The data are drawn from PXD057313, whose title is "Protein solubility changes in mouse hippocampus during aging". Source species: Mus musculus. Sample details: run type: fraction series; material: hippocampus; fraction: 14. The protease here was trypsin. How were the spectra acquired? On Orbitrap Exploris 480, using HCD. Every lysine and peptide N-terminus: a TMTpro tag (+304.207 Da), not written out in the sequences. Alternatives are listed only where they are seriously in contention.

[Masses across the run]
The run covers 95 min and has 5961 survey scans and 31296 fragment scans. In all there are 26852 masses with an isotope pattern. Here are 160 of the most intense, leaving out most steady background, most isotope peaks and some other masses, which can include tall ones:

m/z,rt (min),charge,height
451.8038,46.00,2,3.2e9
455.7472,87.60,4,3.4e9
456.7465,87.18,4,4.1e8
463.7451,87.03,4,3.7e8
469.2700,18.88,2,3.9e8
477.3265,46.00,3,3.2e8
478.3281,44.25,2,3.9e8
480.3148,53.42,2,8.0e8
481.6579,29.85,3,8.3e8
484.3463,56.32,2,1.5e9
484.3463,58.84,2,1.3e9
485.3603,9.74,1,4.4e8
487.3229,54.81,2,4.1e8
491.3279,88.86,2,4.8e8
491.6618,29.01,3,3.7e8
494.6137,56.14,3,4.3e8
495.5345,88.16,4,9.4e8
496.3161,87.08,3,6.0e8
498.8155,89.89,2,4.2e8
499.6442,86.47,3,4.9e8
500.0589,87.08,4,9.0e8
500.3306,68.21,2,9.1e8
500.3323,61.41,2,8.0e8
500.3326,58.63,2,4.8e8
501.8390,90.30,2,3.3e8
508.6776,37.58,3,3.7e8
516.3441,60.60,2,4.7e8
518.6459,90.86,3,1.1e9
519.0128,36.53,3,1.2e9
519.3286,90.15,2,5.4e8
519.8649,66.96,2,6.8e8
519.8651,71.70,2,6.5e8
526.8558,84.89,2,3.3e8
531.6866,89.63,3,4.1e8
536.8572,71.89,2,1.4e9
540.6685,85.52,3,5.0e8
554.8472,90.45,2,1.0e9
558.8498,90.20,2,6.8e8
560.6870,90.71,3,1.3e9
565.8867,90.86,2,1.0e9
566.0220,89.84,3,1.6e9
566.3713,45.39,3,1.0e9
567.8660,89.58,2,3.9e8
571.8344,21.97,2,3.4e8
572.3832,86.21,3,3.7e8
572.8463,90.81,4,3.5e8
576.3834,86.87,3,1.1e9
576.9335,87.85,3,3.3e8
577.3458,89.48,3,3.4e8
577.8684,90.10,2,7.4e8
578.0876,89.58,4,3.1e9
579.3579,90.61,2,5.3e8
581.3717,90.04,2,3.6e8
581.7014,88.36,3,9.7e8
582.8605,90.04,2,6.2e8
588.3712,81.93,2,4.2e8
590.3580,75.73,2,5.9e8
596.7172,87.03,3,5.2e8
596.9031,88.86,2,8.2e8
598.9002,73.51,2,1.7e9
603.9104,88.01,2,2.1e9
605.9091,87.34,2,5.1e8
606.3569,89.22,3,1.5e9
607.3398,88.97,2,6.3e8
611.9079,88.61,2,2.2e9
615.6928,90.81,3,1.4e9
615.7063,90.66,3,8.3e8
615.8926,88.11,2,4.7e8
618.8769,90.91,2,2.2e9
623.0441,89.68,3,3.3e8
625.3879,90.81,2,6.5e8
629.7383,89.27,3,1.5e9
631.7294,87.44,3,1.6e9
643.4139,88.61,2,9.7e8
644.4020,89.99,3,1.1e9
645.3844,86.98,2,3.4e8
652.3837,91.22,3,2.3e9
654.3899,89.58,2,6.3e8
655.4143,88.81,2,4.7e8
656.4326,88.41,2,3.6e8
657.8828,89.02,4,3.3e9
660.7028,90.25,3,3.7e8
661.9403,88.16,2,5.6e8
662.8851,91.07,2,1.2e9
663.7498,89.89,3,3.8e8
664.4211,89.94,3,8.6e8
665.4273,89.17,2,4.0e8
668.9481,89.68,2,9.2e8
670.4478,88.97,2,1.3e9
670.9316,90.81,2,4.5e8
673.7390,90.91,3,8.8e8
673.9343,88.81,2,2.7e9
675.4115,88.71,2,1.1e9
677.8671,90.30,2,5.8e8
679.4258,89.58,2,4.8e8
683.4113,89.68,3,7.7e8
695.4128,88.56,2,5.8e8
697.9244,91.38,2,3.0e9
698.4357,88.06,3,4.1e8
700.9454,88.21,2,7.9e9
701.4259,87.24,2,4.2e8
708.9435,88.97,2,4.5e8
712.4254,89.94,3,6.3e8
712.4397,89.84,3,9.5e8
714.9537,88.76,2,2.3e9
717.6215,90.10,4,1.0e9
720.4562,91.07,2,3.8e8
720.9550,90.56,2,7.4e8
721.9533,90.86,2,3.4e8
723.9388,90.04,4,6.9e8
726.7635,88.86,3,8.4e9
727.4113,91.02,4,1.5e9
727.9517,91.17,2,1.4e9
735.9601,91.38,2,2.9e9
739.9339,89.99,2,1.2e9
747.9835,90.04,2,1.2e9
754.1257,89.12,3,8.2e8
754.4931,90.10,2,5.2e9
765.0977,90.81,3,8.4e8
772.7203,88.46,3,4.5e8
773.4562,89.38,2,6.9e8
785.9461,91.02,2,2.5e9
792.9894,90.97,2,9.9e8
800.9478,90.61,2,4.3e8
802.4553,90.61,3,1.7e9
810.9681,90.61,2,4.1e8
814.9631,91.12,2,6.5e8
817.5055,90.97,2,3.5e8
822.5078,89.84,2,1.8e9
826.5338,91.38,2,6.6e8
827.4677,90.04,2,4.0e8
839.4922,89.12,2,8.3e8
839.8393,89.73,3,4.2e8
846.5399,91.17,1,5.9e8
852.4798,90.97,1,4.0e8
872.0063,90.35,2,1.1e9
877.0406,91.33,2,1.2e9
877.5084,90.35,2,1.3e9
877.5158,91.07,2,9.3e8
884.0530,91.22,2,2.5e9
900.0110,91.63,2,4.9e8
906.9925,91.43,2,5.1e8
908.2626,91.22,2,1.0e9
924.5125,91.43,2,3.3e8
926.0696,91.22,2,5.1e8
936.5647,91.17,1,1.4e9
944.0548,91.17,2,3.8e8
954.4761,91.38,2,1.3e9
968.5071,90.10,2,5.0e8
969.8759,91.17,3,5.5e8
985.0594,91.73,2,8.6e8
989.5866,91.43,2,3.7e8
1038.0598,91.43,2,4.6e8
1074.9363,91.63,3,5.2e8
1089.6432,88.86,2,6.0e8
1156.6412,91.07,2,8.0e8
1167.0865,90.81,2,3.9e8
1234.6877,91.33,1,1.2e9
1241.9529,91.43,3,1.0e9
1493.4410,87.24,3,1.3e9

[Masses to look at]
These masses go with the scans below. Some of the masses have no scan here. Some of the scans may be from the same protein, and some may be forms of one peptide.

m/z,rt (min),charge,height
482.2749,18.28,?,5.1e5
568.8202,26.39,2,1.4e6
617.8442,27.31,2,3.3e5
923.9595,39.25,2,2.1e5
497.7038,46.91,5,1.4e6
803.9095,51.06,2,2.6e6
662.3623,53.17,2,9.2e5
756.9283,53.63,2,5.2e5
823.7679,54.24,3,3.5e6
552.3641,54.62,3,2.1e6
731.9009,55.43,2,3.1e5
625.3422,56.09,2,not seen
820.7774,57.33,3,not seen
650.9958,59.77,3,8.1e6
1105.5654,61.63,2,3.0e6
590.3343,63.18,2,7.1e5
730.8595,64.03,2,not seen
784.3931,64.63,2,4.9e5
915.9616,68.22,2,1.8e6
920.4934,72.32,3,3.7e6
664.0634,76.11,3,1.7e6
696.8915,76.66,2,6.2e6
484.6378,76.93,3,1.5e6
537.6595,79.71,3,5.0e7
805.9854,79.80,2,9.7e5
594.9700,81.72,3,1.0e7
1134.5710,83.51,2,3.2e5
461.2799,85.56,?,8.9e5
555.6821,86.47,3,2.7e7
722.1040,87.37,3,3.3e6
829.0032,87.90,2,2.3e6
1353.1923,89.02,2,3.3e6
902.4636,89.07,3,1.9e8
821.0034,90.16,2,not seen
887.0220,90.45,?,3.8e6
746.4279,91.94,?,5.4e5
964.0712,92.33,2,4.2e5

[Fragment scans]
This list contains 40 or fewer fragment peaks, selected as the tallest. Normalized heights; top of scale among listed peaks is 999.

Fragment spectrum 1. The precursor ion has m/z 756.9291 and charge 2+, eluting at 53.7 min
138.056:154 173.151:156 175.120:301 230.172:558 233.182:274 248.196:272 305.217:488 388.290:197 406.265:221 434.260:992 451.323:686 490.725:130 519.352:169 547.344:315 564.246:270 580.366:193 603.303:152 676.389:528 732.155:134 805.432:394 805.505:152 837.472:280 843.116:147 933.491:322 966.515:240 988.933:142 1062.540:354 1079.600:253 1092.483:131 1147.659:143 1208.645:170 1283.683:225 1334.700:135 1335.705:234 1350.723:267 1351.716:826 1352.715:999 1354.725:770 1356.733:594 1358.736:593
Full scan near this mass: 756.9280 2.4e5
Proposed sequence: EIEEQEK, 0.60; alternatively ELEEQEK, 0.35
Fragment annotation for the leading candidate: [(305.217, "whole tag"), (406.265, "a1"), (434.260, "b1"), (451.323, "y1"), (519.352, "a2"), (547.344, "b2"), (580.366, "y2"), (676.389, "b3"), (805.432, "b4"), (837.472, "y4"), (933.491, "b5"), (966.515, "y5"), (1062.540, "b6"), (1079.600, "y6")]

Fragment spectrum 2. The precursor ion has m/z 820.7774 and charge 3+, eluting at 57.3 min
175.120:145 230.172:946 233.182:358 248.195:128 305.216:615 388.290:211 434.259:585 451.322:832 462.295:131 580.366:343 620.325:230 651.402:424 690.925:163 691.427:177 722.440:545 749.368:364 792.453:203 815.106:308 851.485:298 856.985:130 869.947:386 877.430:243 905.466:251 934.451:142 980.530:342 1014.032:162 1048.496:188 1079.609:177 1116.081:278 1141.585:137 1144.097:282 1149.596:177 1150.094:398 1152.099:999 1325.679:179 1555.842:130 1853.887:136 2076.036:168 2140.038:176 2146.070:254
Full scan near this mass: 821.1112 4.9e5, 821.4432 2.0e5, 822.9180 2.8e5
Proposed sequence: EGEEGAGNKEEAAEK, 0.99
Fragment annotation: [(305.216, "whole tag"), (434.259, "b1"), (451.322, "y1"), (580.366, "y2"), (620.325, "b3"), (651.402, "y3"), (722.440, "y4"), (749.368, "b4"), (792.453, "y9 2+"), (815.106, "p-NH3 3+"), (851.485, "y5"), (869.947, "b11 2+"), (877.430, "b6"), (905.466, "b12 2+"), (934.451, "b7"), (980.530, "y6"), (1014.032, "y14 2+"), (1048.496, "b8")]

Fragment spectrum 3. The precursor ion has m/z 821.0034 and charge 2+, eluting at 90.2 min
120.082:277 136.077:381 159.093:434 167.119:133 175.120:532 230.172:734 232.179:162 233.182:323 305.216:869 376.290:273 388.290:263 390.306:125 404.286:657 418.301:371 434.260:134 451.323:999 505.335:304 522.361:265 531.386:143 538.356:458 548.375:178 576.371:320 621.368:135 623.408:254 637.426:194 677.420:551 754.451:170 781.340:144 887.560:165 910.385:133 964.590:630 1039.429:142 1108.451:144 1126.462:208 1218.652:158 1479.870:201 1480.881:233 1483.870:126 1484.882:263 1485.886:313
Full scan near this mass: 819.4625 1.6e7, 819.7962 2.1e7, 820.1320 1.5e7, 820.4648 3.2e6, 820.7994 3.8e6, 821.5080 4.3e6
Proposed sequence: VTATPLMTAK, 0.99
Fragment annotation: [(305.216, "whole tag"), (376.290, "a1"), (404.286, "b1"), (451.323, "y1"), (505.335, "b2"), (522.361, "y2"), (548.375, "a3"), (576.371, "b3"), (623.408, "y3"), (677.420, "b4"), (754.451, "y4"), (887.560, "b6"), (964.590, "y6")]

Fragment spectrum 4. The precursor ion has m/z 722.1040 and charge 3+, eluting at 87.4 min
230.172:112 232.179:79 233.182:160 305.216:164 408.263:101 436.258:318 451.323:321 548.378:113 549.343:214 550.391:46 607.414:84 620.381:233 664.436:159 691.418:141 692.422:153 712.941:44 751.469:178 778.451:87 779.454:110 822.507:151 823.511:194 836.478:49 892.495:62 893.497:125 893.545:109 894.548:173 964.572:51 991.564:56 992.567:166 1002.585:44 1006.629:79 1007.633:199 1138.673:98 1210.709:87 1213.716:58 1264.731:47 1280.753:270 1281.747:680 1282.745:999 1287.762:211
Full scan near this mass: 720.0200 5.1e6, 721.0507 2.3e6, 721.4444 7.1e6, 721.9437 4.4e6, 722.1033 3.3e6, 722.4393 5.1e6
Proposed sequence: KLDTFQSTSPK, 0.60; alternatively anything else, 0.40
Fragment annotation: [(305.216, "whole tag"), (451.323, "y1"), (548.378, "y2")]

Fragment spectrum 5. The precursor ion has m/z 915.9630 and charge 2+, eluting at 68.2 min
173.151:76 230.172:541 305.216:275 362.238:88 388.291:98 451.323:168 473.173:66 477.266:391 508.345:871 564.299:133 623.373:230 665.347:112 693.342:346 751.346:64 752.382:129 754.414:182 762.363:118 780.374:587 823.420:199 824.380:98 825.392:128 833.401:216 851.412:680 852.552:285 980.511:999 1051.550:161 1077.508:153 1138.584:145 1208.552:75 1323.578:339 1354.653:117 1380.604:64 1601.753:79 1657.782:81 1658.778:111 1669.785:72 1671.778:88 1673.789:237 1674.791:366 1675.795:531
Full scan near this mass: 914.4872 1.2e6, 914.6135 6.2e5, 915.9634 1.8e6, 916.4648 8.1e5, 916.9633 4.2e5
Proposed sequence: GDSESAPEMDGK, 0.99
Fragment annotation: [(305.216, "whole tag"), (362.238, "b1"), (451.323, "y1"), (473.173, "internal PEMD"), (477.266, "b2"), (508.345, "y2"), (564.299, "b3"), (623.373, "y3"), (665.347, "a4"), (693.342, "b4"), (752.382, "a5"), (754.414, "y4"), (762.363, "b5-H2O"), (780.374, "b5"), (823.420, "a6"), (833.401, "b6-H2O"), (851.412, "b6"), (980.511, "y6"), (1051.550, "y7"), (1077.508, "b8"), (1138.584, "y8"), (1208.552, "b9"), (1323.578, "b10"), (1354.653, "y10"), (1380.604, "b11")]

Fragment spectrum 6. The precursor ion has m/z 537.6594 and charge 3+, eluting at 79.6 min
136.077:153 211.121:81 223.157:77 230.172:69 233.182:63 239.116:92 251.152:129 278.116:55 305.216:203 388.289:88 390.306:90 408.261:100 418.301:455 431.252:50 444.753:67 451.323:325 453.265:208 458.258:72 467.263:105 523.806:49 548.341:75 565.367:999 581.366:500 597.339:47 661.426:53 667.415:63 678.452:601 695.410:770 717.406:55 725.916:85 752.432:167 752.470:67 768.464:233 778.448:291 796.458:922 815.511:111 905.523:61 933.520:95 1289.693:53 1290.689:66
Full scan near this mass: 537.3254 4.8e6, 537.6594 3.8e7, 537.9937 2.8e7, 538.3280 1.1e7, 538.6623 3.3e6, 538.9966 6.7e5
Proposed sequence: LYNTHLNK, 0.99
Fragment annotation: [(136.077, "immonium Y"), (211.121, "internal TH-CO"), (223.157, "internal HL-CO"), (239.116, "internal TH"), (251.152, "internal HL"), (278.116, "internal YN"), (305.216, "whole tag"), (390.306, "a1"), (408.261, "y4 2+"), (418.301, "b1"), (451.323, "y1"), (458.258, "b5-H2O 2+"), (467.263, "b5 2+"), (523.806, "b6 2+"), (548.341, "y2-NH3"), (565.367, "y2"), (581.366, "b2"), (597.339, "y7 2+"), (661.426, "y3-NH3"), (667.415, "a3"), (678.452, "y3"), (695.410, "b3"), (768.464, "a4"), (778.448, "b4-H2O"), (796.458, "b4"), (815.511, "y4"), (905.523, "a5"), (933.520, "b5")]

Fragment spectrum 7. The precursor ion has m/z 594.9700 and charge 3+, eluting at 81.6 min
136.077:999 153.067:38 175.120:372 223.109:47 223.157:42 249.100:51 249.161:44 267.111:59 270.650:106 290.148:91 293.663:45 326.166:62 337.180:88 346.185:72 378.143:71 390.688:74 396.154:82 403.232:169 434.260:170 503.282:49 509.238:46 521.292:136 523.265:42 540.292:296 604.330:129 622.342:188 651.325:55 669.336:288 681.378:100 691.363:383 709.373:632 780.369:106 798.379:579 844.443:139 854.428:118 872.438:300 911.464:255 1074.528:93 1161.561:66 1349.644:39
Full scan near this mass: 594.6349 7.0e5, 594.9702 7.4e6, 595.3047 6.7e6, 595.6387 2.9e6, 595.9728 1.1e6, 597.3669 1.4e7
Proposed sequence: ESTSYIEEHIDR, 0.99
Fragment annotation: [(136.077, "immonium Y"), (175.120, "y1"), (249.100, "internal EH-H2O"), (267.111, "internal EH"), (270.650, "y4 2+"), (290.148, "y2"), (326.166, "y5-H2O 2+"), (378.143, "internal EEH-H2O"), (390.688, "y6-H2O 2+"), (396.154, "internal EEH"), (403.232, "y3"), (434.260, "b1"), (503.282, "b2-H2O"), (509.238, "internal IEEH"), (521.292, "b2"), (523.265, "y4-NH3"), (540.292, "y4"), (604.330, "b3-H2O"), (622.342, "b3"), (651.325, "y5-H2O"), (669.336, "y5"), (681.378, "a4"), (691.363, "b4-H2O"), (709.373, "b4"), (780.369, "y6-H2O"), (798.379, "y6"), (844.443, "a5"), (854.428, "b5-H2O"), (872.438, "b5"), (911.464, "y7"), (1074.528, "y8"), (1161.561, "y9"), (1349.644, "y11")]

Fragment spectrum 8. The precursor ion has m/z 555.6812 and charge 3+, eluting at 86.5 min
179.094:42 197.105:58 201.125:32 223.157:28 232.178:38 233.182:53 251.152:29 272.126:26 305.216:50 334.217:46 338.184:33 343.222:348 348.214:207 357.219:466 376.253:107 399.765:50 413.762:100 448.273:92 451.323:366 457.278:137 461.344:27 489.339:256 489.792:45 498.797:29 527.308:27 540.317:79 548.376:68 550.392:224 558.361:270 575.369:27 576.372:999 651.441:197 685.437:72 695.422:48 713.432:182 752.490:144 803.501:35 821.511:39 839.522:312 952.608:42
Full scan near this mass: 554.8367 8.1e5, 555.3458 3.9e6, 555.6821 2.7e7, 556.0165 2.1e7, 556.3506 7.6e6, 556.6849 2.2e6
Proposed sequence: ALSHLSTTVK, 0.99
Fragment annotation: [(201.125, "internal LS"), (223.157, "internal HL-CO"), (251.152, "internal HL"), (305.216, "whole tag"), (338.184, "internal LSH"), (348.214, "b4-H2O 2+"), (357.219, "b4 2+"), (376.253, "b1"), (413.762, "b5 2+"), (448.273, "b6-H2O 2+"), (451.323, "y1"), (457.278, "b6 2+"), (461.344, "a2"), (489.339, "b2"), (498.797, "b7-H2O 2+"), (548.376, "a3"), (550.392, "y2"), (558.361, "b3-H2O"), (576.372, "b3"), (651.441, "y3"), (685.437, "a4"), (695.422, "b4-H2O"), (713.432, "b4"), (752.490, "y4"), (821.511, "y5-H2O"), (839.522, "y5"), (952.608, "y6")]

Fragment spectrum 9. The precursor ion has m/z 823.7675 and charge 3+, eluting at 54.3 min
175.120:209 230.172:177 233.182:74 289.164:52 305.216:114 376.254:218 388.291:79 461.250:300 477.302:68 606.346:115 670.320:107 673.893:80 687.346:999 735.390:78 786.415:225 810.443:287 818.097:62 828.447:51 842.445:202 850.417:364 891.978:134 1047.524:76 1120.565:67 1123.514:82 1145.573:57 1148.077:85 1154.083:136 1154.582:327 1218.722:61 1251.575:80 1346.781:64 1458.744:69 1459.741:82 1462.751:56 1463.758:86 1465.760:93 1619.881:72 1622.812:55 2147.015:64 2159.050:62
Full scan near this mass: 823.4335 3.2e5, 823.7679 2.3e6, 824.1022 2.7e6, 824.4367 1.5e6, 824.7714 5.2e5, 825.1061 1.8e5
Proposed sequence: ATEEDGSEQKVPEATNR, 0.99
Fragment annotation: [(175.120, "y1"), (289.164, "y2"), (305.216, "whole tag"), (376.254, "b1"), (461.250, "y4"), (477.302, "b2"), (606.346, "b3"), (670.320, "y6-NH3"), (673.893, "y9 2+"), (687.346, "y6"), (735.390, "b4"), (786.415, "y7"), (810.443, "y12 2+"), (818.097, "p-NH3 3+"), (842.445, "b10 2+"), (850.417, "b5"), (891.978, "b11 2+"), (1047.524, "y16 2+"), (1123.514, "b8"), (1218.722, "y8"), (1251.575, "b9"), (1346.781, "y9"), (1619.881, "y12")]

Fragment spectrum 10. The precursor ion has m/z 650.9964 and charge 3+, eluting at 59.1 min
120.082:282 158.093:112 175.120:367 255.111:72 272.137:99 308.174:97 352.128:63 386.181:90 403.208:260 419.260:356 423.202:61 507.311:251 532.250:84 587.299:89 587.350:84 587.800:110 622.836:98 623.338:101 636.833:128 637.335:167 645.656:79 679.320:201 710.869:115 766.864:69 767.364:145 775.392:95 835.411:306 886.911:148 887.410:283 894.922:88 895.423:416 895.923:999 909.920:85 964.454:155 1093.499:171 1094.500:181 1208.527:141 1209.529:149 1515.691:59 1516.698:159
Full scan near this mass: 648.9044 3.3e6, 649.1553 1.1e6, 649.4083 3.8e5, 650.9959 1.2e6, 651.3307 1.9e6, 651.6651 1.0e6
Proposed sequence: NPARDEEGVFENNR, 0.99
Fragment annotation: [(120.082, "immonium F"), (158.093, "y1-NH3"), (175.120, "y1"), (272.137, "y2-NH3"), (386.181, "y3-NH3"), (403.208, "y3"), (419.260, "b1"), (532.250, "y4"), (587.299, "b8 2+"), (587.350, "b3"), (587.800, "b8 2+ 13C"), (636.833, "b9 2+"), (637.335, "b9 2+ 13C"), (679.320, "y5"), (766.864, "y13 2+"), (835.411, "y7"), (964.454, "y8"), (1093.499, "y9"), (1094.500, "y9 13C"), (1208.527, "y10"), (1209.529, "y10 13C"), (1515.691, "y13-NH3")]

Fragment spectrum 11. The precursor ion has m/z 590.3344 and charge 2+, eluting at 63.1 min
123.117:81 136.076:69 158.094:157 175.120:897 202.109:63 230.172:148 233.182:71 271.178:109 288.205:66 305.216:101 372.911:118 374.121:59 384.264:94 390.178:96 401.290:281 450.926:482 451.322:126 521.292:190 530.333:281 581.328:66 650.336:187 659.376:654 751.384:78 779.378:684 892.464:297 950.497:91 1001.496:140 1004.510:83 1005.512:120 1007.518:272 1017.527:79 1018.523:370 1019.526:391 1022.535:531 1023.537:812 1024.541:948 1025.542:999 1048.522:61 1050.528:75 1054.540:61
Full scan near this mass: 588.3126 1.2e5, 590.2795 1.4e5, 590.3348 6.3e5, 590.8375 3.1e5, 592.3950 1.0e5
Proposed sequence: TDEELLR, 0.98
Fragment annotation: [(158.094, "y1-NH3"), (175.120, "y1"), (271.178, "y2-NH3"), (288.205, "y2"), (305.216, "whole tag"), (374.121, "internal DEE"), (384.264, "y3-NH3"), (401.290, "y3"), (521.292, "b2"), (530.333, "y4"), (581.328, "p-H2O 2+"), (650.336, "b3"), (659.376, "y5"), (751.384, "a4"), (779.378, "b4"), (892.464, "b5")]

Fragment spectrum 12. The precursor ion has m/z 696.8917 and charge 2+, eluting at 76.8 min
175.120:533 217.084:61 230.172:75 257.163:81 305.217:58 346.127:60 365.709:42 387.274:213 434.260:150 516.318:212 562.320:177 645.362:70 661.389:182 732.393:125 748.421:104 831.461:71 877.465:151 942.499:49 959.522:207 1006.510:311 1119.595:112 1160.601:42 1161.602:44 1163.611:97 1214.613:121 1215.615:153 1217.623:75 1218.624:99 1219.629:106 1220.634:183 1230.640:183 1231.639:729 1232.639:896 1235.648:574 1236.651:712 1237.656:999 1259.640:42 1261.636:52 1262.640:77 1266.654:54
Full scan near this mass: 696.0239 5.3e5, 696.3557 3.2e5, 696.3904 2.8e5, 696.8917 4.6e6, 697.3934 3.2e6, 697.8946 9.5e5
Proposed sequence: EQVSEELVR, 0.99
Fragment annotation: [(175.120, "y1"), (257.163, "y2-NH3"), (305.217, "whole tag"), (346.127, "internal SEE"), (387.274, "y3"), (434.260, "b1"), (516.318, "y4"), (562.320, "b2"), (645.362, "y5"), (661.389, "b3"), (732.393, "y6"), (748.421, "b4"), (831.461, "y7"), (877.465, "b5"), (942.499, "y8-NH3"), (959.522, "y8"), (1006.510, "b6"), (1119.595, "b7")]

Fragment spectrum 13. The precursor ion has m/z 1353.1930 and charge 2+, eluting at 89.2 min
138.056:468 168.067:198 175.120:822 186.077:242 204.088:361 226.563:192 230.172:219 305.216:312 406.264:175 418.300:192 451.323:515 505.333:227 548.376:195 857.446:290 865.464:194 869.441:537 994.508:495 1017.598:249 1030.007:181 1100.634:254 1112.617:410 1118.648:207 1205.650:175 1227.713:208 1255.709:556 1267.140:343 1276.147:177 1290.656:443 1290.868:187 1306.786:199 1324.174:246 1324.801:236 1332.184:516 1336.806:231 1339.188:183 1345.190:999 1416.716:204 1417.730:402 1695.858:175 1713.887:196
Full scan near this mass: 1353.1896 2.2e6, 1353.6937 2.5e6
Proposed sequence: TVSGSEEPLPDTYRPPEELER, 0.90
Fragment annotation: [(175.120, "y1"), (305.216, "whole tag"), (406.264, "b1"), (505.333, "b2"), (865.464, "b6"), (869.441, "y7"), (994.508, "b7"), (1416.716, "b11")]

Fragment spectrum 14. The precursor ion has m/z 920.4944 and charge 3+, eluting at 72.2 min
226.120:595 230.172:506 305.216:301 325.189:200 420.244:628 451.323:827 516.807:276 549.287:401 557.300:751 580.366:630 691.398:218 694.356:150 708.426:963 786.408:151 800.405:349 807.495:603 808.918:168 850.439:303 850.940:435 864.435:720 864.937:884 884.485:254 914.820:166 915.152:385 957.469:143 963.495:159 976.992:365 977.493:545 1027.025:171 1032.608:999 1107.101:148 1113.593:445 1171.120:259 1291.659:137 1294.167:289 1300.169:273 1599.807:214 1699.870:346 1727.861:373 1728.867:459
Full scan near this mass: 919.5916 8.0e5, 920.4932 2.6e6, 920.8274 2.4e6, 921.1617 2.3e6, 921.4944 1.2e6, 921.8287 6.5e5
Proposed sequence: DEPVRPDQETQQPQVQEK, 0.99
Fragment annotation: [(226.120, "internal QP"), (305.216, "whole tag"), (325.189, "internal PQV"), (420.244, "b1"), (451.323, "y1"), (516.807, "y6 2+"), (549.287, "b2"), (557.300, "b7 2+"), (580.366, "y2"), (691.398, "y3-NH3"), (708.426, "y3"), (800.405, "b11 2+"), (807.495, "y4"), (864.435, "b12 2+"), (864.937, "b12 2+ 13C"), (884.485, "b5-NH3"), (914.820, "p-NH3 3+"), (915.152, "p-NH3 3+ 13C"), (976.992, "b14 2+"), (977.493, "b14 2+ 13C"), (1032.608, "y6"), (1113.593, "b7"), (1599.807, "b11"), (1699.870, "a12"), (1727.861, "b12"), (1728.867, "b12 13C")]

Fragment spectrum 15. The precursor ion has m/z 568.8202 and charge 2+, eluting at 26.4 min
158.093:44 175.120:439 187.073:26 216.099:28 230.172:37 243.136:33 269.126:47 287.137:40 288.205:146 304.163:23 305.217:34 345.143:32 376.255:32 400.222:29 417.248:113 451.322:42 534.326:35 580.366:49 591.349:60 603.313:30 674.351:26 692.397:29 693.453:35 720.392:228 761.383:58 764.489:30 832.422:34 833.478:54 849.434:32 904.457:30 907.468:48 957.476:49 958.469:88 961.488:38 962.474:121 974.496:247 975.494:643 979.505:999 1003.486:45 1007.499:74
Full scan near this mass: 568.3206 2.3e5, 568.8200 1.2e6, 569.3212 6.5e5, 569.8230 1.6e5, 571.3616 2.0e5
Proposed sequence: ASAGEIER, 0.99
Fragment annotation: [(158.093, "y1-NH3"), (175.120, "y1"), (216.099, "internal SAG"), (287.137, "y2-NH3"), (304.163, "y2"), (305.217, "whole tag"), (345.143, "internal SAGE"), (376.255, "b1"), (400.222, "y3-NH3"), (417.248, "y3"), (534.326, "b3"), (591.349, "b4"), (603.313, "y5"), (674.351, "y6"), (692.397, "a5"), (720.392, "b5"), (761.383, "y7"), (833.478, "b6")]

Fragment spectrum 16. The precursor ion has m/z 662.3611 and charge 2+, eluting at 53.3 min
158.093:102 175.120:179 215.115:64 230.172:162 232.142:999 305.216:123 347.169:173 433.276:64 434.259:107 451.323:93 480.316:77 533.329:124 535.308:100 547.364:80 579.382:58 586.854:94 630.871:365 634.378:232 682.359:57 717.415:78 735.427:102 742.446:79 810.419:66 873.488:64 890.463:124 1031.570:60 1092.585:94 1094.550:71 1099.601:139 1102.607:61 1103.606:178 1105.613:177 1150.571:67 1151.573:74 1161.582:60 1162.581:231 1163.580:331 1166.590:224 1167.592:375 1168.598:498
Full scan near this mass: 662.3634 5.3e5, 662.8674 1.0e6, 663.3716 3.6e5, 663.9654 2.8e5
Proposed sequence: ETVTLEDGR, 0.99
Fragment annotation: [(158.093, "y1-NH3"), (175.120, "y1"), (215.115, "y2-NH3"), (232.142, "y2"), (305.216, "whole tag"), (347.169, "y3"), (434.259, "b1"), (535.308, "b2"), (634.378, "b3"), (717.415, "b4-H2O"), (735.427, "b4"), (890.463, "y8"), (1092.585, "b7")]

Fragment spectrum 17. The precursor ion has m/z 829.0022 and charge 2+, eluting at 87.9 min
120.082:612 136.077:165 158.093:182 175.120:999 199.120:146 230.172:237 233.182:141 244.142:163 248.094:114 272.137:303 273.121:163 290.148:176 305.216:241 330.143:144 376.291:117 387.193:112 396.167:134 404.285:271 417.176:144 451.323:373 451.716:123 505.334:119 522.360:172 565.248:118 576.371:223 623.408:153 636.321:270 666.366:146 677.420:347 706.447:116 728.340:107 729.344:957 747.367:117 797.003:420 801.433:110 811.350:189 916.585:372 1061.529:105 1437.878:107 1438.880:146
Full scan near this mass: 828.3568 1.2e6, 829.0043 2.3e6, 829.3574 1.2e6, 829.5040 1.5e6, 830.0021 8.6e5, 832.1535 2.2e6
Against scan 3, the neutral mass is about 16.00 Da heavier. The peaks in common include that scan's b1, b2, b3, b4, y1, y2 and y3.
Proposed sequence: VTATPLM[+15.9949]TAK, 0.99
Fragment annotation: [(305.216, "whole tag"), (376.291, "a1"), (404.285, "b1"), (451.323, "y1"), (505.334, "b2"), (522.360, "y2"), (576.371, "b3"), (623.408, "y3"), (677.420, "b4"), (706.447, "y4-CH4SO"), (797.003, "p-CH4SO 2+"), (916.585, "y6-CH4SO")]

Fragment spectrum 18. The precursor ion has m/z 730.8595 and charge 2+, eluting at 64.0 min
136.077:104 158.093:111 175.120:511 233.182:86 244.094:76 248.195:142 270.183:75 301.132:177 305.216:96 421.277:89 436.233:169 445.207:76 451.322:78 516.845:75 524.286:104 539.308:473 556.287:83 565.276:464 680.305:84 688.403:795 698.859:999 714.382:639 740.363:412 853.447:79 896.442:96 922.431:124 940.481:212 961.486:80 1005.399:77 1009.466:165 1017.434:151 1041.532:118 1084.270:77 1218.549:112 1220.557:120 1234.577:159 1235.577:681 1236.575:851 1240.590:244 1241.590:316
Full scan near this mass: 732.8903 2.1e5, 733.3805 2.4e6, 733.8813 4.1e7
Proposed sequence: M[+15.9949]SIEDENFR, 0.99
Fragment annotation: [(158.093, "y1-NH3"), (175.120, "y1"), (305.216, "whole tag"), (436.233, "y3"), (565.276, "y4"), (680.305, "y5"), (698.859, "p-CH4SO 2+"), (896.442, "b5"), (922.431, "y7"), (961.486, "b6-CH4SO"), (1009.466, "y8")]

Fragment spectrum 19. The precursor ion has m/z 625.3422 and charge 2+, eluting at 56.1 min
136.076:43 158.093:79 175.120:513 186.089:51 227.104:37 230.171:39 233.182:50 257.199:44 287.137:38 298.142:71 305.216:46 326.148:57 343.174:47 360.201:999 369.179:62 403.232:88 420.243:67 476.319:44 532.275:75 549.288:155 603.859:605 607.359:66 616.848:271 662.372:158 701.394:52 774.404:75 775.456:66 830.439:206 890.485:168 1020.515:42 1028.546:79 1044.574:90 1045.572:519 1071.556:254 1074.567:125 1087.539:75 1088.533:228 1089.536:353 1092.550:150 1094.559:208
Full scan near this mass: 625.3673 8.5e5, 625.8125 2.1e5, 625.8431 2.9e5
Proposed sequence: DEILDGQR, 0.99
Fragment annotation: [(158.093, "y1-NH3"), (175.120, "y1"), (305.216, "whole tag"), (343.174, "y3-NH3"), (360.201, "y3"), (420.243, "b1"), (549.288, "b2"), (662.372, "b3"), (701.394, "y6"), (775.456, "b4"), (830.439, "y7"), (890.485, "b5")]

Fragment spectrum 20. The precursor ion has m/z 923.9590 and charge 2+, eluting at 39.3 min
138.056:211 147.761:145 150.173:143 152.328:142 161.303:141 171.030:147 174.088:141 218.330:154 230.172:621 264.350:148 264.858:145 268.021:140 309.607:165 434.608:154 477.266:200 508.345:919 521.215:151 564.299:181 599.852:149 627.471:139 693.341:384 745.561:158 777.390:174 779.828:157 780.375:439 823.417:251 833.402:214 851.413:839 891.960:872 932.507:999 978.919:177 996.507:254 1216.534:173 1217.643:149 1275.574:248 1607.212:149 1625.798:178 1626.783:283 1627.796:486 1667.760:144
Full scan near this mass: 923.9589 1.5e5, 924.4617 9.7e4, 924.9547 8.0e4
Relative to scan 5, this peptide measures about 15.99 Da heavier. Recurring here: that scan's b2, b3, b4, b5, b6 and y2. Shifted by that mass: that scan's y6 to 996.507.
Proposed sequence: GDSESAPEM[+15.9949]DGK, 0.99
Fragment annotation: [(477.266, "b2"), (508.345, "y2"), (564.299, "b3"), (693.341, "b4"), (780.375, "b5"), (823.417, "a6"), (833.402, "b6-H2O"), (851.413, "b6"), (891.960, "p-CH4SO 2+"), (932.507, "y6-CH4SO"), (996.507, "y6"), (1275.574, "b10-CH4SO")]

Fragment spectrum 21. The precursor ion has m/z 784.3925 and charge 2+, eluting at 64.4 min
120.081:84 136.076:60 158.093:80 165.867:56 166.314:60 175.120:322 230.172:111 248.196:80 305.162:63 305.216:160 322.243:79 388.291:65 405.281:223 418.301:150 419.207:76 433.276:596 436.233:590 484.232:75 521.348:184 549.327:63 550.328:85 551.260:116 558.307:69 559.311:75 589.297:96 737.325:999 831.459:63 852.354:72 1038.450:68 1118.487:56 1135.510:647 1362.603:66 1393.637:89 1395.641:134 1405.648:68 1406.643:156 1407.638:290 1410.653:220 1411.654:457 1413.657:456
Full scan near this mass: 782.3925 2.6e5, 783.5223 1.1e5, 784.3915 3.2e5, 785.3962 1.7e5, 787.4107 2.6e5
Proposed sequence: QPSVDGEDNFR, 0.99
Fragment annotation: [(120.081, "immonium F"), (158.093, "y1-NH3"), (175.120, "y1"), (305.162, "y2-NH3"), (305.216, "whole tag"), (405.281, "a1"), (419.207, "y3-NH3"), (433.276, "b1"), (436.233, "y3"), (551.260, "y4"), (737.325, "y6"), (831.459, "b5"), (852.354, "y7"), (1038.450, "y9"), (1118.487, "y10-NH3"), (1135.510, "y10")]

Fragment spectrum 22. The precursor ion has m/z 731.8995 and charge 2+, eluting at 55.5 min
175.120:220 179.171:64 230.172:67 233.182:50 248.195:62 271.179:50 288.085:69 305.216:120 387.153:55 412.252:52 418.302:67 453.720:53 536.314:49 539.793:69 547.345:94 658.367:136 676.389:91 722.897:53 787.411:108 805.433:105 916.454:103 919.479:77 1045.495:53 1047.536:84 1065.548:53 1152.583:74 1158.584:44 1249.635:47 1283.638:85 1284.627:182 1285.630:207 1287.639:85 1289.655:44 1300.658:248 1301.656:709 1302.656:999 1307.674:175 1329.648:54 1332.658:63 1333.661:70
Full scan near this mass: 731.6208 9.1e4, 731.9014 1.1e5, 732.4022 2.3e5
Proposed sequence: LEEENQQLR, 0.99
Fragment annotation: [(175.120, "y1"), (271.179, "y2-NH3"), (305.216, "whole tag"), (418.302, "b1"), (547.345, "b2"), (658.367, "y5"), (676.389, "b3"), (722.897, "p-H2O 2+"), (787.411, "y6"), (805.433, "b4"), (916.454, "y7"), (919.479, "b5"), (1045.495, "y8"), (1047.536, "b6")]

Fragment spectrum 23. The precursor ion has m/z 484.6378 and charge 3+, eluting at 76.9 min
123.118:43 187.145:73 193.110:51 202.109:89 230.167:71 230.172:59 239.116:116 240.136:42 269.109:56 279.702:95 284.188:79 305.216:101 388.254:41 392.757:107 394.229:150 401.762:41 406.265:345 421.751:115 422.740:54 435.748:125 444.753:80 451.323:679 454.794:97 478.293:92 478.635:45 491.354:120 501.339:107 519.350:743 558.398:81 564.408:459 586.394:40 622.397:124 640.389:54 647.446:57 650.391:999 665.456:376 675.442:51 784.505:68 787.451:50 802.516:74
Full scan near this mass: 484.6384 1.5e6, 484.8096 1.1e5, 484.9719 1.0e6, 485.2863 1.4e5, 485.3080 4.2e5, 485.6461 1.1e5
Proposed sequence: TIMHTIK, 0.99
Fragment annotation: [(239.116, "internal HT"), (269.109, "internal MH"), (305.216, "whole tag"), (392.757, "y4-H2O 2+"), (394.229, "b4 2+"), (401.762, "y4 2+"), (406.265, "b1"), (435.748, "b5-H2O 2+"), (444.753, "b5 2+"), (451.323, "y1"), (478.635, "p-H2O 3+"), (491.354, "a2"), (501.339, "b2-H2O"), (519.350, "b2"), (564.408, "y2"), (622.397, "a3"), (647.446, "y3-H2O"), (650.391, "b3"), (665.456, "y3"), (784.505, "y4-H2O"), (787.451, "b4"), (802.516, "y4")]

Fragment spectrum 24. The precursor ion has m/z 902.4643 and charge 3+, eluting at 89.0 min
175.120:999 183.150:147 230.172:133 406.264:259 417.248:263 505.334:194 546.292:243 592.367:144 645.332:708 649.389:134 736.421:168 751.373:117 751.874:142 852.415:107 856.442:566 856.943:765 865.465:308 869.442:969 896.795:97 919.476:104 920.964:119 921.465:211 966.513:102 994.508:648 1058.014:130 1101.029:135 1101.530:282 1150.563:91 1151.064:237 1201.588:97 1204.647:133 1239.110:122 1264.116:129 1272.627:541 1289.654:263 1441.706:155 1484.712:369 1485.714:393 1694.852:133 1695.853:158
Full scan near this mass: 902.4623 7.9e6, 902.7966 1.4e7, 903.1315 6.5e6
The same neutral mass as scan 13, at another charge and at about the same time. The peaks in common include scan 13's b1, b2, b6, b7, y1 and y7.
Proposed sequence: TVSGSEEPLPDTYRPPEELER, 0.99
Fragment annotation: [(175.120, "y1"), (406.264, "b1"), (417.248, "y3"), (505.334, "b2"), (546.292, "y4"), (592.367, "b3"), (645.332, "y10 2+"), (649.389, "b4"), (736.421, "b5"), (751.373, "y12 2+"), (751.874, "y12 2+ 13C"), (852.415, "y7-NH3"), (856.442, "y14 2+"), (856.943, "y14 2+ 13C"), (865.465, "b6"), (869.442, "y7"), (896.795, "p-NH3 3+"), (920.964, "y15 2+"), (921.465, "y15 2+ 13C"), (966.513, "a7"), (994.508, "b7"), (1101.029, "y19 2+"), (1101.530, "y19 2+ 13C"), (1150.563, "y20 2+"), (1151.064, "y20 2+ 13C"), (1204.647, "b9"), (1272.627, "y10-NH3"), (1289.654, "y10"), (1484.712, "y12-NH3"), (1485.714, "y12-NH3 13C"), (1694.852, "y14-NH3"), (1695.853, "y14-NH3 13C")]

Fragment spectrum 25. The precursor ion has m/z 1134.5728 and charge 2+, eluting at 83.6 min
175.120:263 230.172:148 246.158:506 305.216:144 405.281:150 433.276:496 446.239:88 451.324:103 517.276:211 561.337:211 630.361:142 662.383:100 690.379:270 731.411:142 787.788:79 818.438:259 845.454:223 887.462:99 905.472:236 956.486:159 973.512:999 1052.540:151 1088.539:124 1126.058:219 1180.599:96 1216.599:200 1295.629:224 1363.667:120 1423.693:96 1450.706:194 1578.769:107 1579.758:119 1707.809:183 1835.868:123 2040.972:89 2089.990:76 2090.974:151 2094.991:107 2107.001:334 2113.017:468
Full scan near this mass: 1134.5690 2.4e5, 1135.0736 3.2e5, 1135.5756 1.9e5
Proposed sequence: QQEQSFQDQNTLAAEAR, 0.99
Fragment annotation: [(175.120, "y1"), (246.158, "y2"), (305.216, "whole tag"), (405.281, "a1"), (433.276, "b1"), (446.239, "y4"), (517.276, "y5"), (561.337, "b2"), (630.361, "y6"), (662.383, "a3"), (690.379, "b3"), (731.411, "y7"), (818.438, "b4"), (845.454, "y8"), (887.462, "b5-H2O"), (905.472, "b5"), (956.486, "y9-NH3"), (973.512, "y9"), (1052.540, "b6"), (1088.539, "y10"), (1126.058, "p-NH3 2+"), (1180.599, "b7"), (1216.599, "y11"), (1295.629, "b8"), (1363.667, "y12"), (1423.693, "b9"), (1450.706, "y13"), (1578.769, "y14"), (1707.809, "y15"), (1835.868, "y16")]

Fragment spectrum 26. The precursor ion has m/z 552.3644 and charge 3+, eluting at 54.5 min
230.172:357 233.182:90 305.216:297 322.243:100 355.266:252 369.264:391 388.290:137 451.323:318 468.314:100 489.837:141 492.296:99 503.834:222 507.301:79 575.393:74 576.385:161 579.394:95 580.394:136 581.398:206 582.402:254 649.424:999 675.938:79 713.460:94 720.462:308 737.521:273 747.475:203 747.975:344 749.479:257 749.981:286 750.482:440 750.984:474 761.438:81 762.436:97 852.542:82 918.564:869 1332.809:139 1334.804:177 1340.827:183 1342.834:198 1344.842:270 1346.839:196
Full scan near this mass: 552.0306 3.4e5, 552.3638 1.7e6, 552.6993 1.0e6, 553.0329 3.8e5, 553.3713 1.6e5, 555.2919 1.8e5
Proposed sequence: KPTAPTK, 0.90
Fragment annotation: [(305.216, "whole tag"), (369.264, "b1 2+"), (451.323, "y1"), (468.314, "b3 2+"), (503.834, "b4 2+"), (649.424, "y3"), (720.462, "y4"), (737.521, "b1"), (918.564, "y6")]

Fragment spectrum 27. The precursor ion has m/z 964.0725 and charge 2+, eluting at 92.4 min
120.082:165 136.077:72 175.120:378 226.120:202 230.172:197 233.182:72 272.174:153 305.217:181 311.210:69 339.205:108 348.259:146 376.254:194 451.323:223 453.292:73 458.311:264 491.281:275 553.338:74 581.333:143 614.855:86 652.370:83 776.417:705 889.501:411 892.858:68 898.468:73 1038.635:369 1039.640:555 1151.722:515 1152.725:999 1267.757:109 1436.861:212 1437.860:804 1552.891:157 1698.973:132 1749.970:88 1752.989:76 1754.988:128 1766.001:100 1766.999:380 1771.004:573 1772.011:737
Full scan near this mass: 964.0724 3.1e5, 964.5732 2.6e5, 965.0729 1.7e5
Proposed sequence: ADGLDIPQLLEAVLR, 0.90
Fragment annotation: [(175.120, "y1"), (305.217, "whole tag"), (339.205, "internal IPQ"), (348.259, "a1"), (376.254, "b1"), (458.311, "y4"), (491.281, "b2"), (581.333, "internal PQLLE"), (652.370, "internal PQLLEA"), (776.417, "b5"), (889.501, "b6"), (1038.635, "y9"), (1151.722, "y10"), (1436.861, "y13")]

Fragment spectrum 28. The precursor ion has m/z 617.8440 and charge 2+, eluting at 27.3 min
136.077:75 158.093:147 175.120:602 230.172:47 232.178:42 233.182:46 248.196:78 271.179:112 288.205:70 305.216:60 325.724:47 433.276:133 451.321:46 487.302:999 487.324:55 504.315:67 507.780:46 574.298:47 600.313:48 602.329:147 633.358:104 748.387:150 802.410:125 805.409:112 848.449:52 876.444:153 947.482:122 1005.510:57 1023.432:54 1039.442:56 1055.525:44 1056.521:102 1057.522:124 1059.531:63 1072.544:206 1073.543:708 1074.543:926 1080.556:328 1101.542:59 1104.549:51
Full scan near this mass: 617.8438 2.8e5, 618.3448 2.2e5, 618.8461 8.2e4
Proposed sequence: QAEDGAALR, 0.99
Fragment annotation: [(158.093, "y1-NH3"), (175.120, "y1"), (271.179, "y2-NH3"), (288.205, "y2"), (305.216, "whole tag"), (433.276, "b1"), (487.302, "y5"), (504.315, "b2"), (602.329, "y6"), (633.358, "b3"), (748.387, "b4"), (802.410, "y8"), (805.409, "b5"), (848.449, "a6"), (876.444, "b6"), (947.482, "b7")]

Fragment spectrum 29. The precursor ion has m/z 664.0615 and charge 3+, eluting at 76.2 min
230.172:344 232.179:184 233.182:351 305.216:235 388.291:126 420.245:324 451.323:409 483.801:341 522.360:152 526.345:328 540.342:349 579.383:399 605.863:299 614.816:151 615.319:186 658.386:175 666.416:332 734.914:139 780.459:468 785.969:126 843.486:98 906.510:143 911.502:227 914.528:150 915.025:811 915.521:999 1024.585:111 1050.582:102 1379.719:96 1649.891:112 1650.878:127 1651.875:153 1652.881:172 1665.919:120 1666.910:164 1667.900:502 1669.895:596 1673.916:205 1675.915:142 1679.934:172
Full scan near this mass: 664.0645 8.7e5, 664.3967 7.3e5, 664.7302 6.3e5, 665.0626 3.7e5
Proposed sequence: DKNLMNSGAK, 0.99
Fragment annotation: [(305.216, "whole tag"), (420.245, "b1"), (451.323, "y1"), (483.801, "b3 2+"), (522.360, "y2"), (540.342, "b4 2+"), (579.383, "y3"), (605.863, "b5 2+"), (658.386, "p-NH3 3+"), (666.416, "y4"), (734.914, "b8 2+"), (780.459, "y5"), (785.969, "y9 2+"), (911.502, "y6"), (1024.585, "y7")]

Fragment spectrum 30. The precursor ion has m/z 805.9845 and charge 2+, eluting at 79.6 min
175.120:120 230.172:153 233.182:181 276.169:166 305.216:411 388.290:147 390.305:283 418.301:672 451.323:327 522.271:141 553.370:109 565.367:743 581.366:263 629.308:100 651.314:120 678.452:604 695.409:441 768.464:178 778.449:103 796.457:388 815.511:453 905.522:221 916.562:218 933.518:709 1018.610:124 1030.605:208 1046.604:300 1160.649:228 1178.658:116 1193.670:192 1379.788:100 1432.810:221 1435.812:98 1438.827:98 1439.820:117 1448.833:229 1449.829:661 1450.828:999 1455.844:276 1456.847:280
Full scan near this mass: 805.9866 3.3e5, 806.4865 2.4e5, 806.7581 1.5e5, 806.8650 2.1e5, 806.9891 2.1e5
The same neutral mass as scan 6, at another charge and at about the same time. The peaks in common include scan 6's b2, b3, b4, b5, y1, y2, y3 and y4.
Proposed sequence: LYNTHLNK, 0.99
Fragment annotation: [(305.216, "whole tag"), (390.305, "a1"), (418.301, "b1"), (451.323, "y1"), (553.370, "a2"), (565.367, "y2"), (581.366, "b2"), (678.452, "y3"), (695.409, "b3"), (768.464, "a4"), (778.449, "b4-H2O"), (796.457, "b4"), (815.511, "y4"), (905.522, "a5"), (916.562, "y5"), (933.518, "b5"), (1018.610, "a6"), (1030.605, "y6"), (1046.604, "b6"), (1160.649, "b7"), (1193.670, "y7")]

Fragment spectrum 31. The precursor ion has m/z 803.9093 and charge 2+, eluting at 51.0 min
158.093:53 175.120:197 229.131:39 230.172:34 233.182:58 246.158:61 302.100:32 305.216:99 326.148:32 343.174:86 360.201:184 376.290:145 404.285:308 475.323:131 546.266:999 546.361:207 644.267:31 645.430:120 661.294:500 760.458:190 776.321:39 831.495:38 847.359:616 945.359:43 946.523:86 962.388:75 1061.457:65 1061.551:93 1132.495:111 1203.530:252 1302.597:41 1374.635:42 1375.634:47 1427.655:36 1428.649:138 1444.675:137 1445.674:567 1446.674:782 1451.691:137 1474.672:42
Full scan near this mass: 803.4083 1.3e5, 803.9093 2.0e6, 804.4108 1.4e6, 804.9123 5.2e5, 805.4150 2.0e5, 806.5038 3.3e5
Proposed sequence: VAAVDADDGENAR, 0.99
Fragment annotation: [(158.093, "y1-NH3"), (175.120, "y1"), (229.131, "y2-NH3"), (246.158, "y2"), (302.100, "internal DAD"), (305.216, "whole tag"), (343.174, "y3-NH3"), (360.201, "y3"), (376.290, "a1"), (404.285, "b1"), (475.323, "b2"), (546.266, "y5"), (546.361, "b3"), (644.267, "y6-NH3"), (645.430, "b4"), (661.294, "y6"), (760.458, "b5"), (776.321, "y7"), (831.495, "b6"), (847.359, "y8"), (945.359, "y9-NH3"), (946.523, "b7"), (962.388, "y9"), (1061.457, "y10"), (1061.551, "b8"), (1132.495, "y11"), (1203.530, "y12")]

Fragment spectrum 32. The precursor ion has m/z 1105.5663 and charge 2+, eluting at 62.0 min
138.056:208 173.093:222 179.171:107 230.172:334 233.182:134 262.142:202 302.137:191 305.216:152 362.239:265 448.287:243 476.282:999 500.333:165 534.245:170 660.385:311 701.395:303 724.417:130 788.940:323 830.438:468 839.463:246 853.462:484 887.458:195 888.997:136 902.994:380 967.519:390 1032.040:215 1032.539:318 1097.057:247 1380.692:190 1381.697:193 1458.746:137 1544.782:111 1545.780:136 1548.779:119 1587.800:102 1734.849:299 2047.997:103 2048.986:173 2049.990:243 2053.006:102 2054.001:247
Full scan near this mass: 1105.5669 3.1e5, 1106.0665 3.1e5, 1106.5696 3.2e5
Proposed sequence: GNPQEGKQEEVEEE, 0.99
Fragment annotation: [(305.216, "whole tag"), (362.239, "b1"), (448.287, "a2"), (476.282, "b2"), (660.385, "b7 2+"), (701.395, "b4"), (724.417, "b8 2+"), (788.940, "b9 2+"), (830.438, "b5"), (853.462, "b10 2+"), (887.458, "b6"), (902.994, "b11 2+"), (967.519, "b12 2+"), (1032.040, "b13 2+"), (1032.539, "b13 2+ 13C"), (1097.057, "p-NH3 2+"), (1380.692, "y9"), (1381.697, "y9 13C"), (1734.849, "y12")]

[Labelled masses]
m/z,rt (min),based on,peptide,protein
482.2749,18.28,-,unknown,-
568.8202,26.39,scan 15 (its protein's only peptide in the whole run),ASAGEIER,Svs6 (rests on one peptide)
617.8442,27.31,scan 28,QAEDGAALR,Ccp110
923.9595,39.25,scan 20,GDSESAPEM[+15.9949]DGK,Tp53bp1
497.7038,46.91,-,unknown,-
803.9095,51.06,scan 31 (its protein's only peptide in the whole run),VAAVDADDGENAR,Pcdh10 (rests on one peptide)
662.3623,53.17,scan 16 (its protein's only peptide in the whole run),ETVTLEDGR,Dpy19l4 (rests on one peptide)
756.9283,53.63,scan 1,EIEEQEK (I or L uncertain),Ccp110 (or a close relative)
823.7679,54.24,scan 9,ATEEDGSEQKVPEATNR,Serpinc1
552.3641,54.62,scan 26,KPTAPTK,Cd2ap
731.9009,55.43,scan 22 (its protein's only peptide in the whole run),LEEENQQLR,Ankrd35 (rests on one peptide)
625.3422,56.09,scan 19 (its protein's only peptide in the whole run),DEILDGQR,Trip4 (rests on one peptide)
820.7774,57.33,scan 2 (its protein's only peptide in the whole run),EGEEGAGNKEEAAEK,Pbdc1 (rests on one peptide)
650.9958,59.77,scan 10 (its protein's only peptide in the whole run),NPARDEEGVFENNR,Frrs1l (rests on one peptide)
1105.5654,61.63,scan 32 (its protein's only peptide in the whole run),GNPQEGKQEEVEEE,Slc44a2 (rests on one peptide)
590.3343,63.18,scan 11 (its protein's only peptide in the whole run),TDEELLR,Rpusd2 (rests on one peptide)
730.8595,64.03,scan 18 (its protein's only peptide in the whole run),M[+15.9949]SIEDENFR,Zc3h14 (rests on one peptide)
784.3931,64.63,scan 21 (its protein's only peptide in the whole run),QPSVDGEDNFR,Lrrc14 (rests on one peptide)
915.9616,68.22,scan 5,GDSESAPEMDGK,Tp53bp1
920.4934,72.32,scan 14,DEPVRPDQETQQPQVQEK,Tp53bp1
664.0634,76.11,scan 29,DKNLMNSGAK,Myo5a
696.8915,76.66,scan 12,EQVSEELVR,Rabep1
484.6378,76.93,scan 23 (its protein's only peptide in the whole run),TIMHTIK,Fkbp15 (rests on one peptide)
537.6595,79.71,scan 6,LYNTHLNK,Myo5a
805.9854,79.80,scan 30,LYNTHLNK,Myo5a
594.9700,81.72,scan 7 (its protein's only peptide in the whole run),ESTSYIEEHIDR,Vps33b (rests on one peptide)
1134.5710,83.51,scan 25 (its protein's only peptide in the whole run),QQEQSFQDQNTLAAEAR,Tsen34 (rests on one peptide)
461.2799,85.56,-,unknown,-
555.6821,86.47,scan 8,ALSHLSTTVK,Rapgef4
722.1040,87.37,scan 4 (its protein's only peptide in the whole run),KLDTFQSTSPK (uncertain),"Ddx24, if the peptide is right (rests on one peptide)"
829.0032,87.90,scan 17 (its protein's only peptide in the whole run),VTATPLM[+15.9949]TAK,Tsr2 (rests on one peptide)
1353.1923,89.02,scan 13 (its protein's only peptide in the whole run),TVSGSEEPLPDTYRPPEELER,Opalin (rests on one peptide)
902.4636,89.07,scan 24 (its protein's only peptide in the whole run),TVSGSEEPLPDTYRPPEELER,Opalin (rests on one peptide)
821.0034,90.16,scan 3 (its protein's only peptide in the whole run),VTATPLMTAK,Tsr2 (rests on one peptide)
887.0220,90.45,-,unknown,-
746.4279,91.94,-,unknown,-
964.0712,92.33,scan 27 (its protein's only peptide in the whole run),ADGLDIPQLLEAVLR,Fuom (rests on one peptide)

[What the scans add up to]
- Scans 1 and 28: 2 peptides of Centriolar coiled-coil protein of 110 kDa (Ccp110, Q7TSH4). These scans cover residues 181-189 and 683-689 of its 1004 residues. 1 of the peptides could also come from a close relative.
- Scans 5, 14 and 20: 2 peptides of TP53-binding protein 1 (Tp53bp1, P70399). These scans cover residues 832-849 and 963-974 of its 1969 residues.
- Scans 6, 29 and 30: 2 peptides of Unconventional myosin-Va (Myo5a, Q99104). These scans cover residues 527-534 and 1730-1739 of its 1853 residues.